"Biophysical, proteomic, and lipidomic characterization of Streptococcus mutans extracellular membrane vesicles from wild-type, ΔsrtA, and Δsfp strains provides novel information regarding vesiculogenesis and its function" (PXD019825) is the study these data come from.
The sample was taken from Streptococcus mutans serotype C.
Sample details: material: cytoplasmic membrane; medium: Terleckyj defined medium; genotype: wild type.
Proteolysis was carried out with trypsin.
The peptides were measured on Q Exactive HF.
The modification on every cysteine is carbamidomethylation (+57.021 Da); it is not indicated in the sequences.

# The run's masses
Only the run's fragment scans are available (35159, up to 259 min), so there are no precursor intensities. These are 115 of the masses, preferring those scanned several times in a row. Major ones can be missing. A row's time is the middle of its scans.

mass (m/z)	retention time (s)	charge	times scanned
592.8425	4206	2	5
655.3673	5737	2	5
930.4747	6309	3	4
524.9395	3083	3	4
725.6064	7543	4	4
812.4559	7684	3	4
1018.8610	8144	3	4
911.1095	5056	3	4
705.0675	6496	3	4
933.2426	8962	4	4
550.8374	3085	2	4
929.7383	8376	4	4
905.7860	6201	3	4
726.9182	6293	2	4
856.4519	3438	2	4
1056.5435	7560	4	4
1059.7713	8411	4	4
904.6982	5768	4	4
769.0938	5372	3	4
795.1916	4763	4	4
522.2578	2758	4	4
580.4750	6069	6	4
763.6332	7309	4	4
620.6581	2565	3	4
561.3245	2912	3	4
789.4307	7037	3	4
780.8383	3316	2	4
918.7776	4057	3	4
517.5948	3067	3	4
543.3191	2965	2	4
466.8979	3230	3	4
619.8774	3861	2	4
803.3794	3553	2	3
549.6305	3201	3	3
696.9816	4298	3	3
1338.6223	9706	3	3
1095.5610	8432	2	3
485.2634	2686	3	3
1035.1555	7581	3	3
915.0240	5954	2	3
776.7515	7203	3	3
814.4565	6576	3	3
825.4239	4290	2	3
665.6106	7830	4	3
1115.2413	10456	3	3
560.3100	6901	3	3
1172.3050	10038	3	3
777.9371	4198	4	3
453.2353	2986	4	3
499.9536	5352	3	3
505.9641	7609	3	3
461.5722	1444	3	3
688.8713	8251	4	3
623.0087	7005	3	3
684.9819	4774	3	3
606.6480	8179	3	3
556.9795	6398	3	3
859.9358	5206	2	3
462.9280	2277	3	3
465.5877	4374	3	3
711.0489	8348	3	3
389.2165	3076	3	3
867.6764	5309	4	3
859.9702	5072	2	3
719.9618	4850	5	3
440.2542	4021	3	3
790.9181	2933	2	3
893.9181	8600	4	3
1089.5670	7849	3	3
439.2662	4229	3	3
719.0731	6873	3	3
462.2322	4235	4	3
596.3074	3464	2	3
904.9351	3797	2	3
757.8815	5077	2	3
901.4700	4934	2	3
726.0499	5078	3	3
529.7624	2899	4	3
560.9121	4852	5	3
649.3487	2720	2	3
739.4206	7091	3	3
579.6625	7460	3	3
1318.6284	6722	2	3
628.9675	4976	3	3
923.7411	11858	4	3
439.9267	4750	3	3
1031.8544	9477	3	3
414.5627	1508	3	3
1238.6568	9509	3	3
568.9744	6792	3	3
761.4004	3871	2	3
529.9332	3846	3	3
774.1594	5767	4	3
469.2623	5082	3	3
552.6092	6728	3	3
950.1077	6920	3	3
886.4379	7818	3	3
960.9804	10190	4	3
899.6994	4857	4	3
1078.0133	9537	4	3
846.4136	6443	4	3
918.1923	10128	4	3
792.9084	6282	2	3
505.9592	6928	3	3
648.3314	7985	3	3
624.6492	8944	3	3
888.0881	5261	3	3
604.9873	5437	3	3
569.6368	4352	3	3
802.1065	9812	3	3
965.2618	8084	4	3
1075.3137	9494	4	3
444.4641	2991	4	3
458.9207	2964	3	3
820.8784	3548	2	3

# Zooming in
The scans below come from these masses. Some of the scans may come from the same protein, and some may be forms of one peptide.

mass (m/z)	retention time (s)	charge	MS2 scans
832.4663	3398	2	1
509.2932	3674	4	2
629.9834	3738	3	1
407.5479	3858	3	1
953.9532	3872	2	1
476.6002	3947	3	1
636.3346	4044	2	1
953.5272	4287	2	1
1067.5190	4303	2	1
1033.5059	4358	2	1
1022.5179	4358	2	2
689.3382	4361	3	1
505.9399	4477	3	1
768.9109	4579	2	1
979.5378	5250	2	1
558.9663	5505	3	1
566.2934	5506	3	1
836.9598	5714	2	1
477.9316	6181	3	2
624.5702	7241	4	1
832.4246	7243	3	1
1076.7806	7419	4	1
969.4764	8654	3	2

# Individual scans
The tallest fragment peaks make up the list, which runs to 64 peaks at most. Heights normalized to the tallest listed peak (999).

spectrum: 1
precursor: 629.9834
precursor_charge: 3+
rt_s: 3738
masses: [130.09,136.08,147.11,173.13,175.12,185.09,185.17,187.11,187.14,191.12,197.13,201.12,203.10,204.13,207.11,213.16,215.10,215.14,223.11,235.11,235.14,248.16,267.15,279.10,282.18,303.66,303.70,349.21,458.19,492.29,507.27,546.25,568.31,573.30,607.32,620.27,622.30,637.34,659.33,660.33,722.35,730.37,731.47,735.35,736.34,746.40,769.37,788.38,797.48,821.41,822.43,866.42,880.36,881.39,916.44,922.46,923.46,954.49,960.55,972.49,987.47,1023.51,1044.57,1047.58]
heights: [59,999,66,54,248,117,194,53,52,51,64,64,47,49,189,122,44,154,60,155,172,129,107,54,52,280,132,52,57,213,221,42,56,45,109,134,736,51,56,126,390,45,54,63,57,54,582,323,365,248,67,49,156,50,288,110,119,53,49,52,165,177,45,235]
Peptide: EIKTNSDLAFFN[Deamidated]GTTTK
Reliability: 0.99
Assignments: 130.09: y1-NH3; 147.11: y1; 215.14: a2; 248.16: y2; 349.21: y3; 507.27: y5; 568.31: b5-H2O; 622.30: y6; 769.37: y7; 788.38: b7; 916.44: y8; 954.49: b9-H2O; 972.49: b9; 987.47: y9

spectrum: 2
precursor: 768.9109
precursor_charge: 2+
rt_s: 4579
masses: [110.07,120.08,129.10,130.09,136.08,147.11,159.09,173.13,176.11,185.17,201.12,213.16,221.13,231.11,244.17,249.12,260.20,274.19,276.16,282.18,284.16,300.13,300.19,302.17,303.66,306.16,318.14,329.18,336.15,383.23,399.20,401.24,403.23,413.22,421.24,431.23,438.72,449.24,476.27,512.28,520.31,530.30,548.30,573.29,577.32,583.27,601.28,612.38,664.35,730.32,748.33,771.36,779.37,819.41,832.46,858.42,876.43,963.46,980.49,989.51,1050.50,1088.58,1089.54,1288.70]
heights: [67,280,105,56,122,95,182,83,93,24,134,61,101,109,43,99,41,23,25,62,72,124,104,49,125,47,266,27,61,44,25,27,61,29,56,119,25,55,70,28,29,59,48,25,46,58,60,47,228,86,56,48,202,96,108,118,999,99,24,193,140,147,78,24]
Peptide: FTSIVLPN[Deamidated]STSIEK
Reliability: 0.99
Assignments: 120.08: imm F; 129.10: y1-H2O; 130.09: y1-NH3; 147.11: y1; 173.13: int. SI-CO; 185.17: int. IV-CO; 201.12: int. SI; 213.16: int. IV; 221.13: a2; 231.11: b2-H2O; 249.12: b2; 276.16: y2; 282.18: int. SIV-H2O; 284.16: int. TSI-H2O; 300.19: int. SIV; 302.17: int. TSI; 318.14: b3-H2O; 336.15: b3; 401.24: int. TSIV; 421.24: a4; 431.23: b4-H2O; 438.72: y8^2+; 449.24: b4; 476.27: y4; 520.31: a5; 530.30: b5-H2O; 548.30: b5; 577.32: y5; 601.28: int. PN[Deamidated]STSI; 664.35: y6; 779.37: y7; 858.42: y8-H2O; 876.43: y8; 989.51: y9; 1088.58: y10; 1288.70: y12

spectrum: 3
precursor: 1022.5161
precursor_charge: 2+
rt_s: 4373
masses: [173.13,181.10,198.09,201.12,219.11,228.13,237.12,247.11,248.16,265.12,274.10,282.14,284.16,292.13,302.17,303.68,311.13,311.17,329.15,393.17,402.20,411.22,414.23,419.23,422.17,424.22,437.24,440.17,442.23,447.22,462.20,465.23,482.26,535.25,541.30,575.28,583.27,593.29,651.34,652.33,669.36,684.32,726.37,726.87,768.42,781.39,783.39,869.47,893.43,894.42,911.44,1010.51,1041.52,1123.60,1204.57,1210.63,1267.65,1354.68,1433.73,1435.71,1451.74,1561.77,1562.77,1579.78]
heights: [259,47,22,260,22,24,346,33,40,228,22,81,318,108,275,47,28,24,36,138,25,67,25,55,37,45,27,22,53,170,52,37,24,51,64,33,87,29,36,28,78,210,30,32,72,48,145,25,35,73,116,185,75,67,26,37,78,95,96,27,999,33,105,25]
Peptide: SITYQPSGSIVQVTGDYTK
Reliability: 0.99
Assignments: 173.13: a2; 201.12: b2; 228.13: int. VQ; 237.12: int. TY-CO; 247.11: int. TY-H2O; 248.16: y2; 265.12: int. TY; 274.10: int. TGD; 284.16: b3-H2O; 292.13: int. YQ; 302.17: b3; 329.15: int. PSGS; 393.17: int. TYQ; 411.22: y3; 437.24: a4; 442.23: int. PSGSI; 447.22: b4-H2O; 465.23: b4; 541.30: int. PSGSIV; 575.28: b5-H2O; 583.27: y5; 593.29: b5; 684.32: y6; 726.37: y14^2+; 726.87: y14^2+ isotope; 783.39: y7; 893.43: y8-H2O; 894.42: y8-NH3; 911.44: y8; 1010.51: y9; 1123.60: y10; 1210.63: y11; 1267.65: y12; 1354.68: y13; 1433.73: y14-H2O; 1451.74: y14; 1562.77: y15-NH3; 1579.78: y15

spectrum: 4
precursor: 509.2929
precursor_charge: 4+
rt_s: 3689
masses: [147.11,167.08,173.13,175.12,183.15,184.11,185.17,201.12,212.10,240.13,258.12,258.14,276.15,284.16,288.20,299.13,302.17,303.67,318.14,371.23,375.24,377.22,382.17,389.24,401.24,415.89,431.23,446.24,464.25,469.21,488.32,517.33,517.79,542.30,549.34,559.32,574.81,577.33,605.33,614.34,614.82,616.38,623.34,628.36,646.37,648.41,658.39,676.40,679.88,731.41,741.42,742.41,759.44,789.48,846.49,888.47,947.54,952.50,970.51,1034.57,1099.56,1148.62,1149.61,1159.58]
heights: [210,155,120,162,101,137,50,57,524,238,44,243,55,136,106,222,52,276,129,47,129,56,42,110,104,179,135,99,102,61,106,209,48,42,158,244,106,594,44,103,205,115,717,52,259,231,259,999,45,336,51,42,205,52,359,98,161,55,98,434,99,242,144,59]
Peptide: KFTSIVLPNSTSIEKIEK
Reliability: 0.99
Assignments: 147.11: y1; 173.13: int. SI-CO; 184.11: int. PN-CO; 201.12: int. SI; 212.10: int. PN; 258.14: y2-H2O; 276.15: y2; 284.16: int. TSI-H2O; 299.13: int. PNS; 302.17: int. TSI; 371.23: y3-H2O; 377.22: b3; 389.24: y3; 401.24: int. TSIV; 415.89: y11^3+; 446.24: b4-H2O; 464.25: b4; 517.33: y4; 517.79: y9^2+; 549.34: a5; 559.32: b5-H2O; 574.81: y10^2+; 577.33: b5; 614.82: y11-NH3^2+; 623.34: y11^2+; 628.36: y5-H2O; 646.37: y5; 648.41: a6; 658.39: b6-H2O; 676.40: b6; 679.88: y12^2+; 789.48: b7; 846.49: y7; 947.54: y8; 1034.57: y9; 1148.62: y10

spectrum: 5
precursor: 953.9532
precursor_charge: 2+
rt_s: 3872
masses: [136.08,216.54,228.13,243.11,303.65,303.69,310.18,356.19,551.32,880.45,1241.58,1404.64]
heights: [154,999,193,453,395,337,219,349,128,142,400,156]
Peptide: INQFYMETSQNGAIYK
Reliability: 0.90
Assignments: 136.08: imm Y; 228.13: b2; 243.11: int. NQ; 310.18: y2; 356.19: b3; 551.32: y5; 880.45: y8; 1241.58: y11; 1404.64: y12

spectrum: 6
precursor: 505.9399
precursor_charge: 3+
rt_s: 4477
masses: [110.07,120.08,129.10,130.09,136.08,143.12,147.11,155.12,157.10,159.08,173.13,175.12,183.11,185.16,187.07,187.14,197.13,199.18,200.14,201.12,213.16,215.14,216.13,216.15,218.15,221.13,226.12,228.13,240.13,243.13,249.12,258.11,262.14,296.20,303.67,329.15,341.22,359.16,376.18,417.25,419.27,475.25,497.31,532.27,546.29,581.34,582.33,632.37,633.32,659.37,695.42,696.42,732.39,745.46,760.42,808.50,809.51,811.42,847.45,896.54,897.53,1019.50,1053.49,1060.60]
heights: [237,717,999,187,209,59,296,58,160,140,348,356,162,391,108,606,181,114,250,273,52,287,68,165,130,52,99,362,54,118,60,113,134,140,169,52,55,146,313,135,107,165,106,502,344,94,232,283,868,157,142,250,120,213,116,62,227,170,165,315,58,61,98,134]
Peptide: GVLNIADTVTGVNDK
Reliability: 0.99
Assignments: 129.10: a2; 130.09: y1-NH3; 147.11: y1; 157.10: b2; 262.14: y2; 329.15: int. VND; 341.22: int. LNI; 359.16: y3-NH3; 376.18: y3; 475.25: y4; 497.31: b5; 532.27: y5; 633.32: y6; 732.39: y7; 1019.50: y10

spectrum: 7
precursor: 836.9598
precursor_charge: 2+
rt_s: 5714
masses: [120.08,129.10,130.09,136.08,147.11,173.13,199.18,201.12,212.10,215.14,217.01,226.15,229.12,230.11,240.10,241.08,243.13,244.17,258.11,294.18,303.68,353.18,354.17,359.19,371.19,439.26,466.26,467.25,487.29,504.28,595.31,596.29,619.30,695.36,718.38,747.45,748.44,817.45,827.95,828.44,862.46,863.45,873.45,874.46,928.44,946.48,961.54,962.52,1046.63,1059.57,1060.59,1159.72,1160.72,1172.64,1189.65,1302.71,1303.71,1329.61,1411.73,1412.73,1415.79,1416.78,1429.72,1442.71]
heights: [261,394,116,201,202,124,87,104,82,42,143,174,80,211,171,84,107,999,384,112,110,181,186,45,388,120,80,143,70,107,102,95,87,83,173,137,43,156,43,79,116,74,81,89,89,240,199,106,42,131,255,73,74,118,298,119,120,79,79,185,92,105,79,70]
Peptide: QELIEVVDFLKDPK
Reliability: 0.99
Assignments: 120.08: imm F; 129.10: y1-H2O; 130.09: y1-NH3; 147.11: y1; 201.12: int. EV-CO; 215.14: int. EL-CO; 226.15: y2-H2O; 229.12: int. EV; 230.11: a2; 240.10: b2-H2O; 241.08: b2-NH3; 243.13: int. EL; 244.17: y2; 258.11: b2; 353.18: b3-H2O; 354.17: b3-NH3; 359.19: y3; 371.19: b3; 466.26: b4-H2O; 467.25: b4-NH3; 487.29: y4; 504.28: int. DFLK; 595.31: b5-H2O; 596.29: b5-NH3; 695.36: b6-NH3; 747.45: y6; 827.95: precursor-H2O^2+; 828.44: precursor-NH3^2+; 862.46: y7; 961.54: y8; 1060.59: y9; 1189.65: y10; 1302.71: y11; 1303.71: y11 isotope; 1411.73: b12-H2O; 1412.73: b12-NH3; 1415.79: y12

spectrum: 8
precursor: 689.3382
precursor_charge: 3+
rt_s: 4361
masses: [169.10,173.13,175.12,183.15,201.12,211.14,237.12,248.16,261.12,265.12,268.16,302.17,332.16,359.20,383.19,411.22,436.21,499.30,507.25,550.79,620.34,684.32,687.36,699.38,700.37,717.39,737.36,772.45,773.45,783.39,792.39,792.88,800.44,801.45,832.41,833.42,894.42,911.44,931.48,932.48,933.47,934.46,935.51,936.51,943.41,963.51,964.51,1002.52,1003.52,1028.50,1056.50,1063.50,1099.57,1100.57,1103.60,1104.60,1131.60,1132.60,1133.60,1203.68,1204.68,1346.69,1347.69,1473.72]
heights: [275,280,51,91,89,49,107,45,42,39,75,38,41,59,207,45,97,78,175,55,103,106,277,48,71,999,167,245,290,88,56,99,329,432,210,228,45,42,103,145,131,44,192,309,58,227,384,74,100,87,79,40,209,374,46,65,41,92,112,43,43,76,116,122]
Peptide: none found

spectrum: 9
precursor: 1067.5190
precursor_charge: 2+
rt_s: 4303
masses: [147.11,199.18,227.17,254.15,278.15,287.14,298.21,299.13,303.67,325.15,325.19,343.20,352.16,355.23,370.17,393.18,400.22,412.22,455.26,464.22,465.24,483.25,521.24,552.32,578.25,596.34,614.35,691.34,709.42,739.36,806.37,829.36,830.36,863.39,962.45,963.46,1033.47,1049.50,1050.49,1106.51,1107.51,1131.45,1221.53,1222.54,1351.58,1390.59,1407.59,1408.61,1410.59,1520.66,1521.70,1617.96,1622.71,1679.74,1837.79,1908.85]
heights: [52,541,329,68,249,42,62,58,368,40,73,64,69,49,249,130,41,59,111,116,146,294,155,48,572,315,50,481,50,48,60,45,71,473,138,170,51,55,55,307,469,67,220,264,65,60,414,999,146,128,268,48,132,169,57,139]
Peptide: IIAGTGTIGEDGSVGDIGGADMK
Reliability: 0.99
Assignments: 147.11: y1; 199.18: a2; 227.17: b2; 278.15: y2; 287.14: int. AGTG; 298.21: b3; 343.20: int. IAGT; 355.23: b4; 393.18: y3; 464.22: y4; 521.24: y5; 578.25: y6; 596.34: b7-H2O; 614.35: b7; 691.34: y7; 709.42: b8-H2O; 806.37: y8; 863.39: y9; 962.45: y10; 1049.50: y11; 1106.51: y12; 1221.53: y13; 1222.54: y13 isotope; 1390.59: y15-NH3; 1407.59: y15; 1520.66: y16

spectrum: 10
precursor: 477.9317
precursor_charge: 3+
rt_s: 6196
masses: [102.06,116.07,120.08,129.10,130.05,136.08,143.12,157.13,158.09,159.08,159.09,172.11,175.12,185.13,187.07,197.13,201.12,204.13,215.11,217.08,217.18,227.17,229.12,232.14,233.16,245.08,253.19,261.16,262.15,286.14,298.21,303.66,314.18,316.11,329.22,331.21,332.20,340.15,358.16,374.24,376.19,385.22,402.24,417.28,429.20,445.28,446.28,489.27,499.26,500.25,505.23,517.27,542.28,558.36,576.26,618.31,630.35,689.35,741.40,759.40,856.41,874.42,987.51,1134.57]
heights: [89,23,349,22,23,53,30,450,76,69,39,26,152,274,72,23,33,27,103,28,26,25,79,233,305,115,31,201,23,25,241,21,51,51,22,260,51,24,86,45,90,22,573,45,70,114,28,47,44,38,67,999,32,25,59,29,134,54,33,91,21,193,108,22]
Peptide: AIIFIDEIDAVGR
Reliability: 0.99
Assignments: 102.06: imm E; 120.08: imm F; 157.13: a2; 158.09: y1-NH3; 159.08: int. DA-CO; 175.12: y1; 185.13: b2; 187.07: int. DA; 201.12: int. ID-CO; 215.11: y2-NH3; 217.08: int. DE-CO; 227.17: int. II; 229.12: int. ID; 232.14: y2; 233.16: int. IF-CO; 245.08: int. DE; 261.16: int. IF; 286.14: int. DAV; 298.21: b3; 314.18: y3-NH3; 331.21: y3; 340.15: int. IDE-H2O; 358.16: int. IDE; 374.24: int. IIF; 376.19: int. FID; 385.22: y4-NH3; 402.24: y4; 417.28: a4; 429.20: int. EIDA; 445.28: b4; 489.27: int. IFID; 499.26: y5-H2O; 500.25: y5-NH3; 505.23: int. FIDE; 517.27: y5; 558.36: b5; 630.35: y6; 759.40: y7; 856.41: y8-H2O; 874.42: y8; 987.51: y9; 1134.57: y10

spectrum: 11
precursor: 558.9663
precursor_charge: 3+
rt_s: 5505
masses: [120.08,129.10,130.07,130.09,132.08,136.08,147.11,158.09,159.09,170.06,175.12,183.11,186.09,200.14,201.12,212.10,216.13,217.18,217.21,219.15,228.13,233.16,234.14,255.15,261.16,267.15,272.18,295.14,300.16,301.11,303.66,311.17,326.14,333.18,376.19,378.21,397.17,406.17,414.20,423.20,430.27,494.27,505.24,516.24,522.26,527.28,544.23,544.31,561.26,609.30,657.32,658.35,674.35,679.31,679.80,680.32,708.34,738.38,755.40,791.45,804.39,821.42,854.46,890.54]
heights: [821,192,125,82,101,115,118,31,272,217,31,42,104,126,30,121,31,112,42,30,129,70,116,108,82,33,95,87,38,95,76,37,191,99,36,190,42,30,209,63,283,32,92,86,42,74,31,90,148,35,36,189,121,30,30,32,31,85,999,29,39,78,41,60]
Peptide: INADIFFVPNNPVSK
Reliability: 0.99
Assignments: 120.08: imm F; 129.10: y1-H2O; 130.09: y1-NH3; 147.11: y1; 158.09: int. NA-CO; 186.09: int. NA; 200.14: a2; 212.10: int. PN; 216.13: y2-H2O; 228.13: b2; 233.16: int. IF-CO; 234.14: y2; 261.16: int. IF; 267.15: int. FF-CO; 295.14: int. FF; 300.16: int. ADI; 301.11: int. NAD; 311.17: int. VPN; 326.14: int. PNN; 376.19: int. DIF; 378.21: y7^2+; 397.17: b4-NH3; 414.20: b4; 423.20: int. PNNP; 430.27: y4; 522.26: int. PNNPV; 527.28: b5; 544.31: y5; 609.30: int. PNNPVS; 657.32: b6-NH3; 658.35: y6; 674.35: b6; 738.38: y7-NH3; 755.40: y7; 804.39: b7-NH3; 821.42: b7; 854.46: y8

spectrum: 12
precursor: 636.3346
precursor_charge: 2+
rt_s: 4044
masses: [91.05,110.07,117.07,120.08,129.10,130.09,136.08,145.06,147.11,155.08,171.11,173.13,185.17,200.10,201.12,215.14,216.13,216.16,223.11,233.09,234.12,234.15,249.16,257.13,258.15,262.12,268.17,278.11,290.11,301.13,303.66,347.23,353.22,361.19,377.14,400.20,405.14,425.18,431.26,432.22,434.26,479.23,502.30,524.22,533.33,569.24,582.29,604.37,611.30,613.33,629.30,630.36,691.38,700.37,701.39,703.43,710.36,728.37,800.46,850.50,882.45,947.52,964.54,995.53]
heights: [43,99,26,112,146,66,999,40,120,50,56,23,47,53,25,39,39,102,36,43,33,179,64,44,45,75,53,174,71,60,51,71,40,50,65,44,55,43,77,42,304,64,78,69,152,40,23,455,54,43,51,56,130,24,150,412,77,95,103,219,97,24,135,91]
Peptide: GSYNFVAVSLSK
Reliability: 0.99
Assignments: 117.07: a2; 120.08: imm F; 129.10: y1-H2O; 130.09: y1-NH3; 136.08: imm Y; 145.06: b2; 147.11: y1; 171.11: int. VA; 173.13: int. SL-CO; 201.12: int. SL; 216.13: y2-H2O; 234.12: int. NF-CO; 234.15: y2; 258.15: int. AVS; 262.12: int. NF; 278.11: int. YN; 290.11: b3-H2O; 347.23: y3; 361.19: int. NFV; 405.14: b4-NH3; 425.18: int. YNF; 432.22: int. NFVA; 434.26: y4; 533.33: y5; 569.24: b5; 604.37: y6; 703.43: y7; 850.50: y8; 947.52: y9-NH3; 964.54: y9
Apparently also in the isolation window: YHVQTVPGLLVAQAGQVK/3 at m/z 636.69, with 301.13: b2; 400.20: b3; 431.26: y4; 502.30: y5; 629.30: b5; 630.36: y6; 701.39: y7; 728.37: b6; 800.46: y8; 882.45: b8; 995.53: b9

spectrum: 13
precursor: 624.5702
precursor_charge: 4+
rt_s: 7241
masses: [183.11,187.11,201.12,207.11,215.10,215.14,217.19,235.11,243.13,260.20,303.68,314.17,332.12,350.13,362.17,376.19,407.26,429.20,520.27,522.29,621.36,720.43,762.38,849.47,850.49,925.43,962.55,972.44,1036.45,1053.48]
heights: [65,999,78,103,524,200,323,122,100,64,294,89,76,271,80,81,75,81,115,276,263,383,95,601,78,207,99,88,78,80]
Peptide: FSDVAGAEEEKQELIEVVDFLK
Reliability: 0.90
Assignments: 207.11: a2; 235.11: b2; 260.20: y2; 332.12: b3-H2O; 350.13: b3; 362.17: int. VDF; 376.19: int. DFL; 407.26: y3; 522.29: y4; 621.36: y5; 720.43: y6; 849.47: y7; 962.55: y8
Apparently also in the isolation window: DVVDVFEATTAYMQYNQTGTNK/4 at m/z 624.54, with 215.10: b2; 314.17: b3; 429.20: b4; 520.27: y5; 925.43: y8

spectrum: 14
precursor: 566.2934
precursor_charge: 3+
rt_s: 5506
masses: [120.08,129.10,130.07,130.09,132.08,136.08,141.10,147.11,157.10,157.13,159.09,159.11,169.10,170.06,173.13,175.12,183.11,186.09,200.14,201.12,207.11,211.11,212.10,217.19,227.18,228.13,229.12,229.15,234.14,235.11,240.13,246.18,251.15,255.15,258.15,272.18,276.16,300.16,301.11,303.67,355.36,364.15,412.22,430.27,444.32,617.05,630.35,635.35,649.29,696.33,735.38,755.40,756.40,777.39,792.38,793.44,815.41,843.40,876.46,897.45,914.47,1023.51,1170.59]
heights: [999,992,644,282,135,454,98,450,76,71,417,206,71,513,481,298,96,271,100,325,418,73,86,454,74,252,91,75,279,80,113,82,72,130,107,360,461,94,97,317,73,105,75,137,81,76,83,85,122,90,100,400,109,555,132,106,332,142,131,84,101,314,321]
Compared with scan 11, the neutral mass is about 21.98 Da heavier. Recurring here: scan 11's b2, y1, y2, y4 and y7. Moved by the same mass: that scan's b6 to 696.33, b7 to 843.40.
Peptide: INADIFFVPNNPVSK with a sodium ion in place of a proton (+21.982 Da); the site is not settled
Reliability: 0.90
Assignments: 120.08: imm F; 129.10: y1-H2O; 130.09: y1-NH3; 147.11: y1; 200.14: a2; 211.11: b2-NH3; 228.13: b2; 234.14: y2; 430.27: y4; 696.33: b6; 735.38: y13^2+; 755.40: y7; 815.41: a7; 843.40: b7

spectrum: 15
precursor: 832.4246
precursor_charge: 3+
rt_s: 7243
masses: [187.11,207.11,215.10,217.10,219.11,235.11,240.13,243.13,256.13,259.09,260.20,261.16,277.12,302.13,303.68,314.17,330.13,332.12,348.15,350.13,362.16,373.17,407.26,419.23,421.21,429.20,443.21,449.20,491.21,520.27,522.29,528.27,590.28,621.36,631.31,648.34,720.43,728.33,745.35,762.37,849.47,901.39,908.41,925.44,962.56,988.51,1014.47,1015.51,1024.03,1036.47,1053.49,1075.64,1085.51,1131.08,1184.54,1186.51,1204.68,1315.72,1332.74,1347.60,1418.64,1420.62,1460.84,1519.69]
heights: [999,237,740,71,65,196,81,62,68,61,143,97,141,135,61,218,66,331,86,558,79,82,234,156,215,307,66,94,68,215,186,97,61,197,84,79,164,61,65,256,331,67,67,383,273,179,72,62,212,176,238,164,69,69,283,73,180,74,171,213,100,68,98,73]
Same neutral mass as scan 13, in a different charge state and at about the same time. Shared peaks include scan 13's b3, y2, y3, y4, y5, y6, y7 and y8.
Peptide: FSDVAGAEEEKQELIEVVDFLK
Reliability: 0.99
Assignments: 207.11: a2; 217.10: b2-H2O; 235.11: b2; 260.20: y2; 302.13: int. SDV; 330.13: int. AEE; 332.12: b3-H2O; 350.13: b3; 373.17: int. SDVA; 407.26: y3; 443.21: int. EVVD; 449.20: b4; 522.29: y4; 621.36: y5; 720.43: y6; 849.47: y7; 962.56: y8; 988.51: y17^2+; 1015.51: y18-NH3^2+; 1024.03: y18^2+; 1075.64: y9; 1131.08: y20^2+; 1204.68: y10; 1315.72: y11-NH3; 1332.74: y11; 1420.62: b13; 1460.84: y12
Apparently also in the isolation window: DVVDVFEATTAYMQYNQTGTNK/3 at m/z 832.38, with 215.10: b2; 261.16: y2; 314.17: b3; 419.23: y4; 429.20: b4; 520.27: y5; 528.27: b5; 762.37: y7; 925.44: y8; 1053.49: y9; 1184.54: y10; 1347.60: y11; 1418.64: y12; 1519.69: y13

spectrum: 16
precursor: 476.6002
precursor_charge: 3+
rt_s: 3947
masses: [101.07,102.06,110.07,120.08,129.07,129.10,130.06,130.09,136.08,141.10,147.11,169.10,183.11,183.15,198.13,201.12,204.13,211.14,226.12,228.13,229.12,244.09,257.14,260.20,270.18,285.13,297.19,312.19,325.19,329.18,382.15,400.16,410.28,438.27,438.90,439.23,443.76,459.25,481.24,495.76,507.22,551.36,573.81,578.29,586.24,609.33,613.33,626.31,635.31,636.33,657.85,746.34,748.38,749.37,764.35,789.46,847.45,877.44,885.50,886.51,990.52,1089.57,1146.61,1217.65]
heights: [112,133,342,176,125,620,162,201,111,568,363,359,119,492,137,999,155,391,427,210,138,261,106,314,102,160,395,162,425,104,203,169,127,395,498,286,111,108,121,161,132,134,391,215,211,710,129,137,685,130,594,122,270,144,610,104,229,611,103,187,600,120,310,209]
Peptide: IPAGVLLEGPPGTGK plus a sodium ion in place of a proton (+21.982 Da), site not determined
Reliability: 0.90
Assignments: 101.07: int. AG-CO; 129.07: int. AG; 129.10: y1-H2O; 130.09: y1-NH3; 141.10: int. PA-CO; 147.11: y1; 169.10: int. PA; 183.15: a2; 204.13: y2; 211.14: b2; 226.12: int. PAG; 228.13: int. AGV; 270.18: int. GVL; 325.19: int. PAGV; 410.28: a5; 438.27: b5; 438.90: y14^3+; 459.25: y5; 495.76: y10^2+; 551.36: b6; 573.81: y12^2+; 609.33: y13^2+; 613.33: y7; 657.85: y14^2+; 746.34: y8-H2O; 764.35: y8; 877.44: y9; 990.52: y10; 1146.61: y12; 1217.65: y13

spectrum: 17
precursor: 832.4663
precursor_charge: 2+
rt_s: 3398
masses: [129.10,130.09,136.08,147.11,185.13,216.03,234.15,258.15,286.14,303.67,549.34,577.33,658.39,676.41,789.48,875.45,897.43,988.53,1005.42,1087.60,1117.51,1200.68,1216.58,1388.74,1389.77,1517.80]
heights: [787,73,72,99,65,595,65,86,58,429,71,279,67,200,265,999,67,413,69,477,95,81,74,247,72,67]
Against scan 4, the neutral mass is about 370.22 Da lighter. The peaks in common include that scan's b5, b6, b7 and y1.
Peptide: KFTSIVLPNSTSIEK
Reliability: 0.99
Assignments: 129.10: y1-H2O; 130.09: y1-NH3; 147.11: y1; 258.15: y2-H2O; 577.33: b5; 658.39: b6-H2O; 676.41: b6; 789.48: b7; 875.45: y8; 988.53: y9; 1087.60: b10; 1200.68: y11; 1388.74: y13; 1517.80: b14

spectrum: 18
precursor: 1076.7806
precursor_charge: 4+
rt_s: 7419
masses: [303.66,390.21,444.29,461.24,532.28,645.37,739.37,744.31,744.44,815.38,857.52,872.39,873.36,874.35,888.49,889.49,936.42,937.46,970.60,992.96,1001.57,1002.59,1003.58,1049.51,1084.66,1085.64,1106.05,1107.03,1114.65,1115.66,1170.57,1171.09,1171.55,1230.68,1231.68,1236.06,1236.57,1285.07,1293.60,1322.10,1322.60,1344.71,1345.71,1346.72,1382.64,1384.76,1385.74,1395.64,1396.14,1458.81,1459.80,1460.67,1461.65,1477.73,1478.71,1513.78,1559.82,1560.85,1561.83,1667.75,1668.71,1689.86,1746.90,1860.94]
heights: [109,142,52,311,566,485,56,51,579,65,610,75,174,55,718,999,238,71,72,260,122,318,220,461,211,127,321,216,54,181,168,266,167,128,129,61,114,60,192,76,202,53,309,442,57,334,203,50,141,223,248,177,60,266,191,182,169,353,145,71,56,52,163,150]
Peptide: RGAGMGGGNDEREQTLNQLLIEMDGFEGNENIIVIAATNR selected as M+1
Reliability: 0.75
Alternative assignments: RGAGMGGGNDEREQTLNQLLIEMDGFEGNEN[Deamidated]IIVIAATNR (confidence 0.10); RGAGMGGGNDEREQTLNQLLIEMDGFEGN[Deamidated]ENIIVIAATNR (confidence 0.10)
A deamidated peptide is hard to tell from a heavier isotope of the unmodified one.
Assignments (first sequence): 390.21: y3; 461.24: y4; 532.28: y5; 645.37: y6; 744.44: y7; 815.38: b16^2+; 857.52: y8; 872.39: b17^2+; 873.36: b10; 936.42: b18^2+; 970.60: y9; 992.96: b19^2+; 1049.51: b20^2+; 1084.66: y10; 1106.05: b21^2+; 1170.57: b22^2+; 1285.07: b24-NH3^2+; 1293.60: b24^2+; 1322.10: b25^2+; 1322.60: b25^2+ isotope; 1384.76: y13; 1395.64: b26^2+; 1396.14: b26^2+ isotope; 1513.78: y14

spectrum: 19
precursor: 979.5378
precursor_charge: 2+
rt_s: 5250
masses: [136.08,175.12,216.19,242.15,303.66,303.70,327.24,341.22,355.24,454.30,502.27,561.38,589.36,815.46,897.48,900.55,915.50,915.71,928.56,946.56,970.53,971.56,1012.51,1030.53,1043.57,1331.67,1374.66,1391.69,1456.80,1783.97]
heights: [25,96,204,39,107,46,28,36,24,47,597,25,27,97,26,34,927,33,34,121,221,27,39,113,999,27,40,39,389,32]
Peptide: AE[Methyl]RAIIFIDEIDAVGRR
Reliability: 0.30
Alternative assignments: AER[Methyl]AIIFIDEIDAVGRR (confidence 0.05); another sequence or form (confidence 0.65)
The fragments leave the site open.
Assignments (first sequence): 175.12: y1; 915.50: y8; 928.56: b8; 970.53: precursor-H2O^2+; 1012.51: y9-H2O; 1030.53: y9; 1783.97: b16

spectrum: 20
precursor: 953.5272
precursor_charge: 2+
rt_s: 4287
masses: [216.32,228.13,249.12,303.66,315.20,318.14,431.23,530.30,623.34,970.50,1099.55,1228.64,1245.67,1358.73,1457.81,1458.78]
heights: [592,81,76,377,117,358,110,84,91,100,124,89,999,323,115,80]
Against scan 2, this peptide measures about 369.23 Da heavier. Recurring here: that scan's b2. Shifted by that mass, divided by the ion's charge: scan 2's y8 to 1245.67 (y11 here), y8^2+ to 623.34 (y11^2+ here), y9 to 1358.73 (y12 here), y10 to 1457.81 (y13 here).
Peptide: FTSIVLPNSTSIEKIEK
Reliability: 0.90
Assignments: 249.12: b2; 318.14: b3-H2O; 431.23: b4-H2O; 530.30: b5-H2O; 623.34: y11^2+; 1228.64: y11-NH3; 1245.67: y11; 1358.73: y12; 1457.81: y13

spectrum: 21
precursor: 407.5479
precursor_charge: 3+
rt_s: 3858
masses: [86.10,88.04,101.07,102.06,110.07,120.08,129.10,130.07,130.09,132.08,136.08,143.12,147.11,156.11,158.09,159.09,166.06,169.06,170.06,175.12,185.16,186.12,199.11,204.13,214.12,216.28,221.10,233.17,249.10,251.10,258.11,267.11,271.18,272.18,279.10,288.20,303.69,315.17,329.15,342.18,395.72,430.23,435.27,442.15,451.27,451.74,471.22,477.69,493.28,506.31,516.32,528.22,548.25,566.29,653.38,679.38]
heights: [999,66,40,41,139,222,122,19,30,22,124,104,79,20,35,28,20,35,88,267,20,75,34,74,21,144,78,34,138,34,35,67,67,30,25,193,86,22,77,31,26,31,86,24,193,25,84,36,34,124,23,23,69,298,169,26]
Peptide: NVQEAIDYLR
Reliability: 0.99
Assignments: 86.10: imm L/I; 88.04: imm D; 101.07: imm Q; 102.06: imm E; 136.08: imm Y; 158.09: y1-NH3; 175.12: y1; 186.12: a2; 214.12: b2; 251.10: int. DY-CO; 258.11: int. QE; 271.18: y2-NH3; 279.10: int. DY; 288.20: y2; 329.15: int. QEA; 342.18: b3; 451.27: y3; 471.22: b4; 566.29: y4; 679.38: y5

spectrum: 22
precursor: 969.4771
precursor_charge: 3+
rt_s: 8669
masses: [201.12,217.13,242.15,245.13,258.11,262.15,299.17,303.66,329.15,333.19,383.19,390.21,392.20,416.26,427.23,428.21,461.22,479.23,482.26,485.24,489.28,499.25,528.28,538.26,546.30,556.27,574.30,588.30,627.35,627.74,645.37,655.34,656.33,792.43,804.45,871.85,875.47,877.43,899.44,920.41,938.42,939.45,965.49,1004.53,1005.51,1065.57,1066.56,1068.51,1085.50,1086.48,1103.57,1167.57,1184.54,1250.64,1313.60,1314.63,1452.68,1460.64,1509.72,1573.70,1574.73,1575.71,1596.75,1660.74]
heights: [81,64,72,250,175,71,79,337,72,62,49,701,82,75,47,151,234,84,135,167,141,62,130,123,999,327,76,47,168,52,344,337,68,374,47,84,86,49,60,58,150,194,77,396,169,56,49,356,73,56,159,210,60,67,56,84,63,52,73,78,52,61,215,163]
Peptide: AVAGEAGVPFFSISGSDFVEM[Oxidation]FVGVGASR
Reliability: 0.99
Assignments: 201.12: int. SI; 242.15: b3; 245.13: y2-NH3; 258.11: int. AGE; 262.15: y2; 299.17: b4; 329.15: int. AGEA; 333.19: y3; 390.21: y4; 392.20: int. PFF; 428.21: b5; 479.23: int. PFFS; 489.28: y5; 499.25: b6; 528.28: a7; 538.26: b7-H2O; 546.30: y6; 556.27: b7; 627.35: y7-H2O; 645.37: y7; 655.34: b8; 792.43: y8; 875.47: y9-CH4SO; 1068.51: y10; 1167.57: y11; 1314.63: y12; 1573.70: y15; 1574.73: b17-H2O; 1596.75: y16-CH4SO; 1660.74: y16

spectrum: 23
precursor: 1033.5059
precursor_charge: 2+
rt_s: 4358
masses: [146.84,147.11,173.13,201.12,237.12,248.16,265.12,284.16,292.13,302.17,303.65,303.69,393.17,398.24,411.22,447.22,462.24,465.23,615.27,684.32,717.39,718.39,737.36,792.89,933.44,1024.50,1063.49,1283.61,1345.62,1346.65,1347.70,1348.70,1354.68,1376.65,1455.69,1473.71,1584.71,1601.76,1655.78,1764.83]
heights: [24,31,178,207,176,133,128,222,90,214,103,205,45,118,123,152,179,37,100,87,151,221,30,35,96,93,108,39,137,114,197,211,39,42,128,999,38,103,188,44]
Peptide: no confident match

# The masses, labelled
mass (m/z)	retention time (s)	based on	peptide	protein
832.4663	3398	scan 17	KFTSIVLPNSTSIEK	ftsH
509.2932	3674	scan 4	KFTSIVLPNSTSIEKIEK	ftsH
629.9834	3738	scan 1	EIKTNSDLAFFN[Deamidated]GTTTK	ftsH
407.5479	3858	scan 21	NVQEAIDYLR	PDZ domain-containing protein (A0AAX1K0X9)
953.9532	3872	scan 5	INQFYMETSQNGAIYK	PDZ domain-containing protein (A0AAX1K0X9)
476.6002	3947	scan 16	IPAGVLLEGPPGTGK plus a sodium ion in place of a proton (+21.982 Da), site not determined	ftsH
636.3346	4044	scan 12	GSYNFVAVSLSK	PDZ domain-containing protein (A0AAX1K0X9)
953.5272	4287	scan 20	FTSIVLPNSTSIEKIEK	ftsH
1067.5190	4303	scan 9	IIAGTGTIGEDGSVGDIGGADMK	PDZ domain-containing protein (A0AAX1K0X9)
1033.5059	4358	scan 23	unlabelled	-
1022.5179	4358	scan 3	SITYQPSGSIVQVTGDYTK	ftsH
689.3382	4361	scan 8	unlabelled	-
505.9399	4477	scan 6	GVLNIADTVTGVNDK	PDZ domain-containing protein (A0AAX1K0X9)
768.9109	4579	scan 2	FTSIVLPN[Deamidated]STSIEK	ftsH
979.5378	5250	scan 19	AE[Methyl]RAIIFIDEIDAVGRR (only a guess)	ftsH, if the peptide is right
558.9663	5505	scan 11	INADIFFVPNNPVSK	PDZ domain-containing protein (A0AAX1K0X9)
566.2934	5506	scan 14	INADIFFVPNNPVSK + a sodium ion in place of a proton (+21.982 Da) (site open)	PDZ domain-containing protein (A0AAX1K0X9)
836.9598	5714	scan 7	QELIEVVDFLKDPK	ftsH
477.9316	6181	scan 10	AIIFIDEIDAVGR	ftsH
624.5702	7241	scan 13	FSDVAGAEEEKQELIEVVDFLK	ftsH
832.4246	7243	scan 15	FSDVAGAEEEKQELIEVVDFLK	ftsH
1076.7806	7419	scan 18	RGAGMGGGNDEREQTLNQLLIEMDGFEGNENIIVIAATNR selected as M+1 (uncertain)	ftsH
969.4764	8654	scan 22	AVAGEAGVPFFSISGSDFVEM[Oxidation]FVGVGASR	ftsH

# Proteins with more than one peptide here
- Scans 1, 2, 3, 4, 7, 10, 13, 15, 16, 17, 18, 20 and 22: 12 peptides of ATP-dependent zinc metalloprotease FtsH (ftsH, Q8DWM7). These scans cover residues 57-75, 78-94, 97-114, 185-209, 218-232, 238-266, 280-292 and 294-333 of its 656 residues. Scan 19 may belong here too.
- Scans 5, 6, 9, 11, 12, 14 and 21: 6 peptides of PDZ domain-containing protein (IGS65_005330, A0AAX1K0X9). These scans cover residues 56-67, 102-117, 146-160, 258-280, 287-301 and 335-344 of its 346 residues.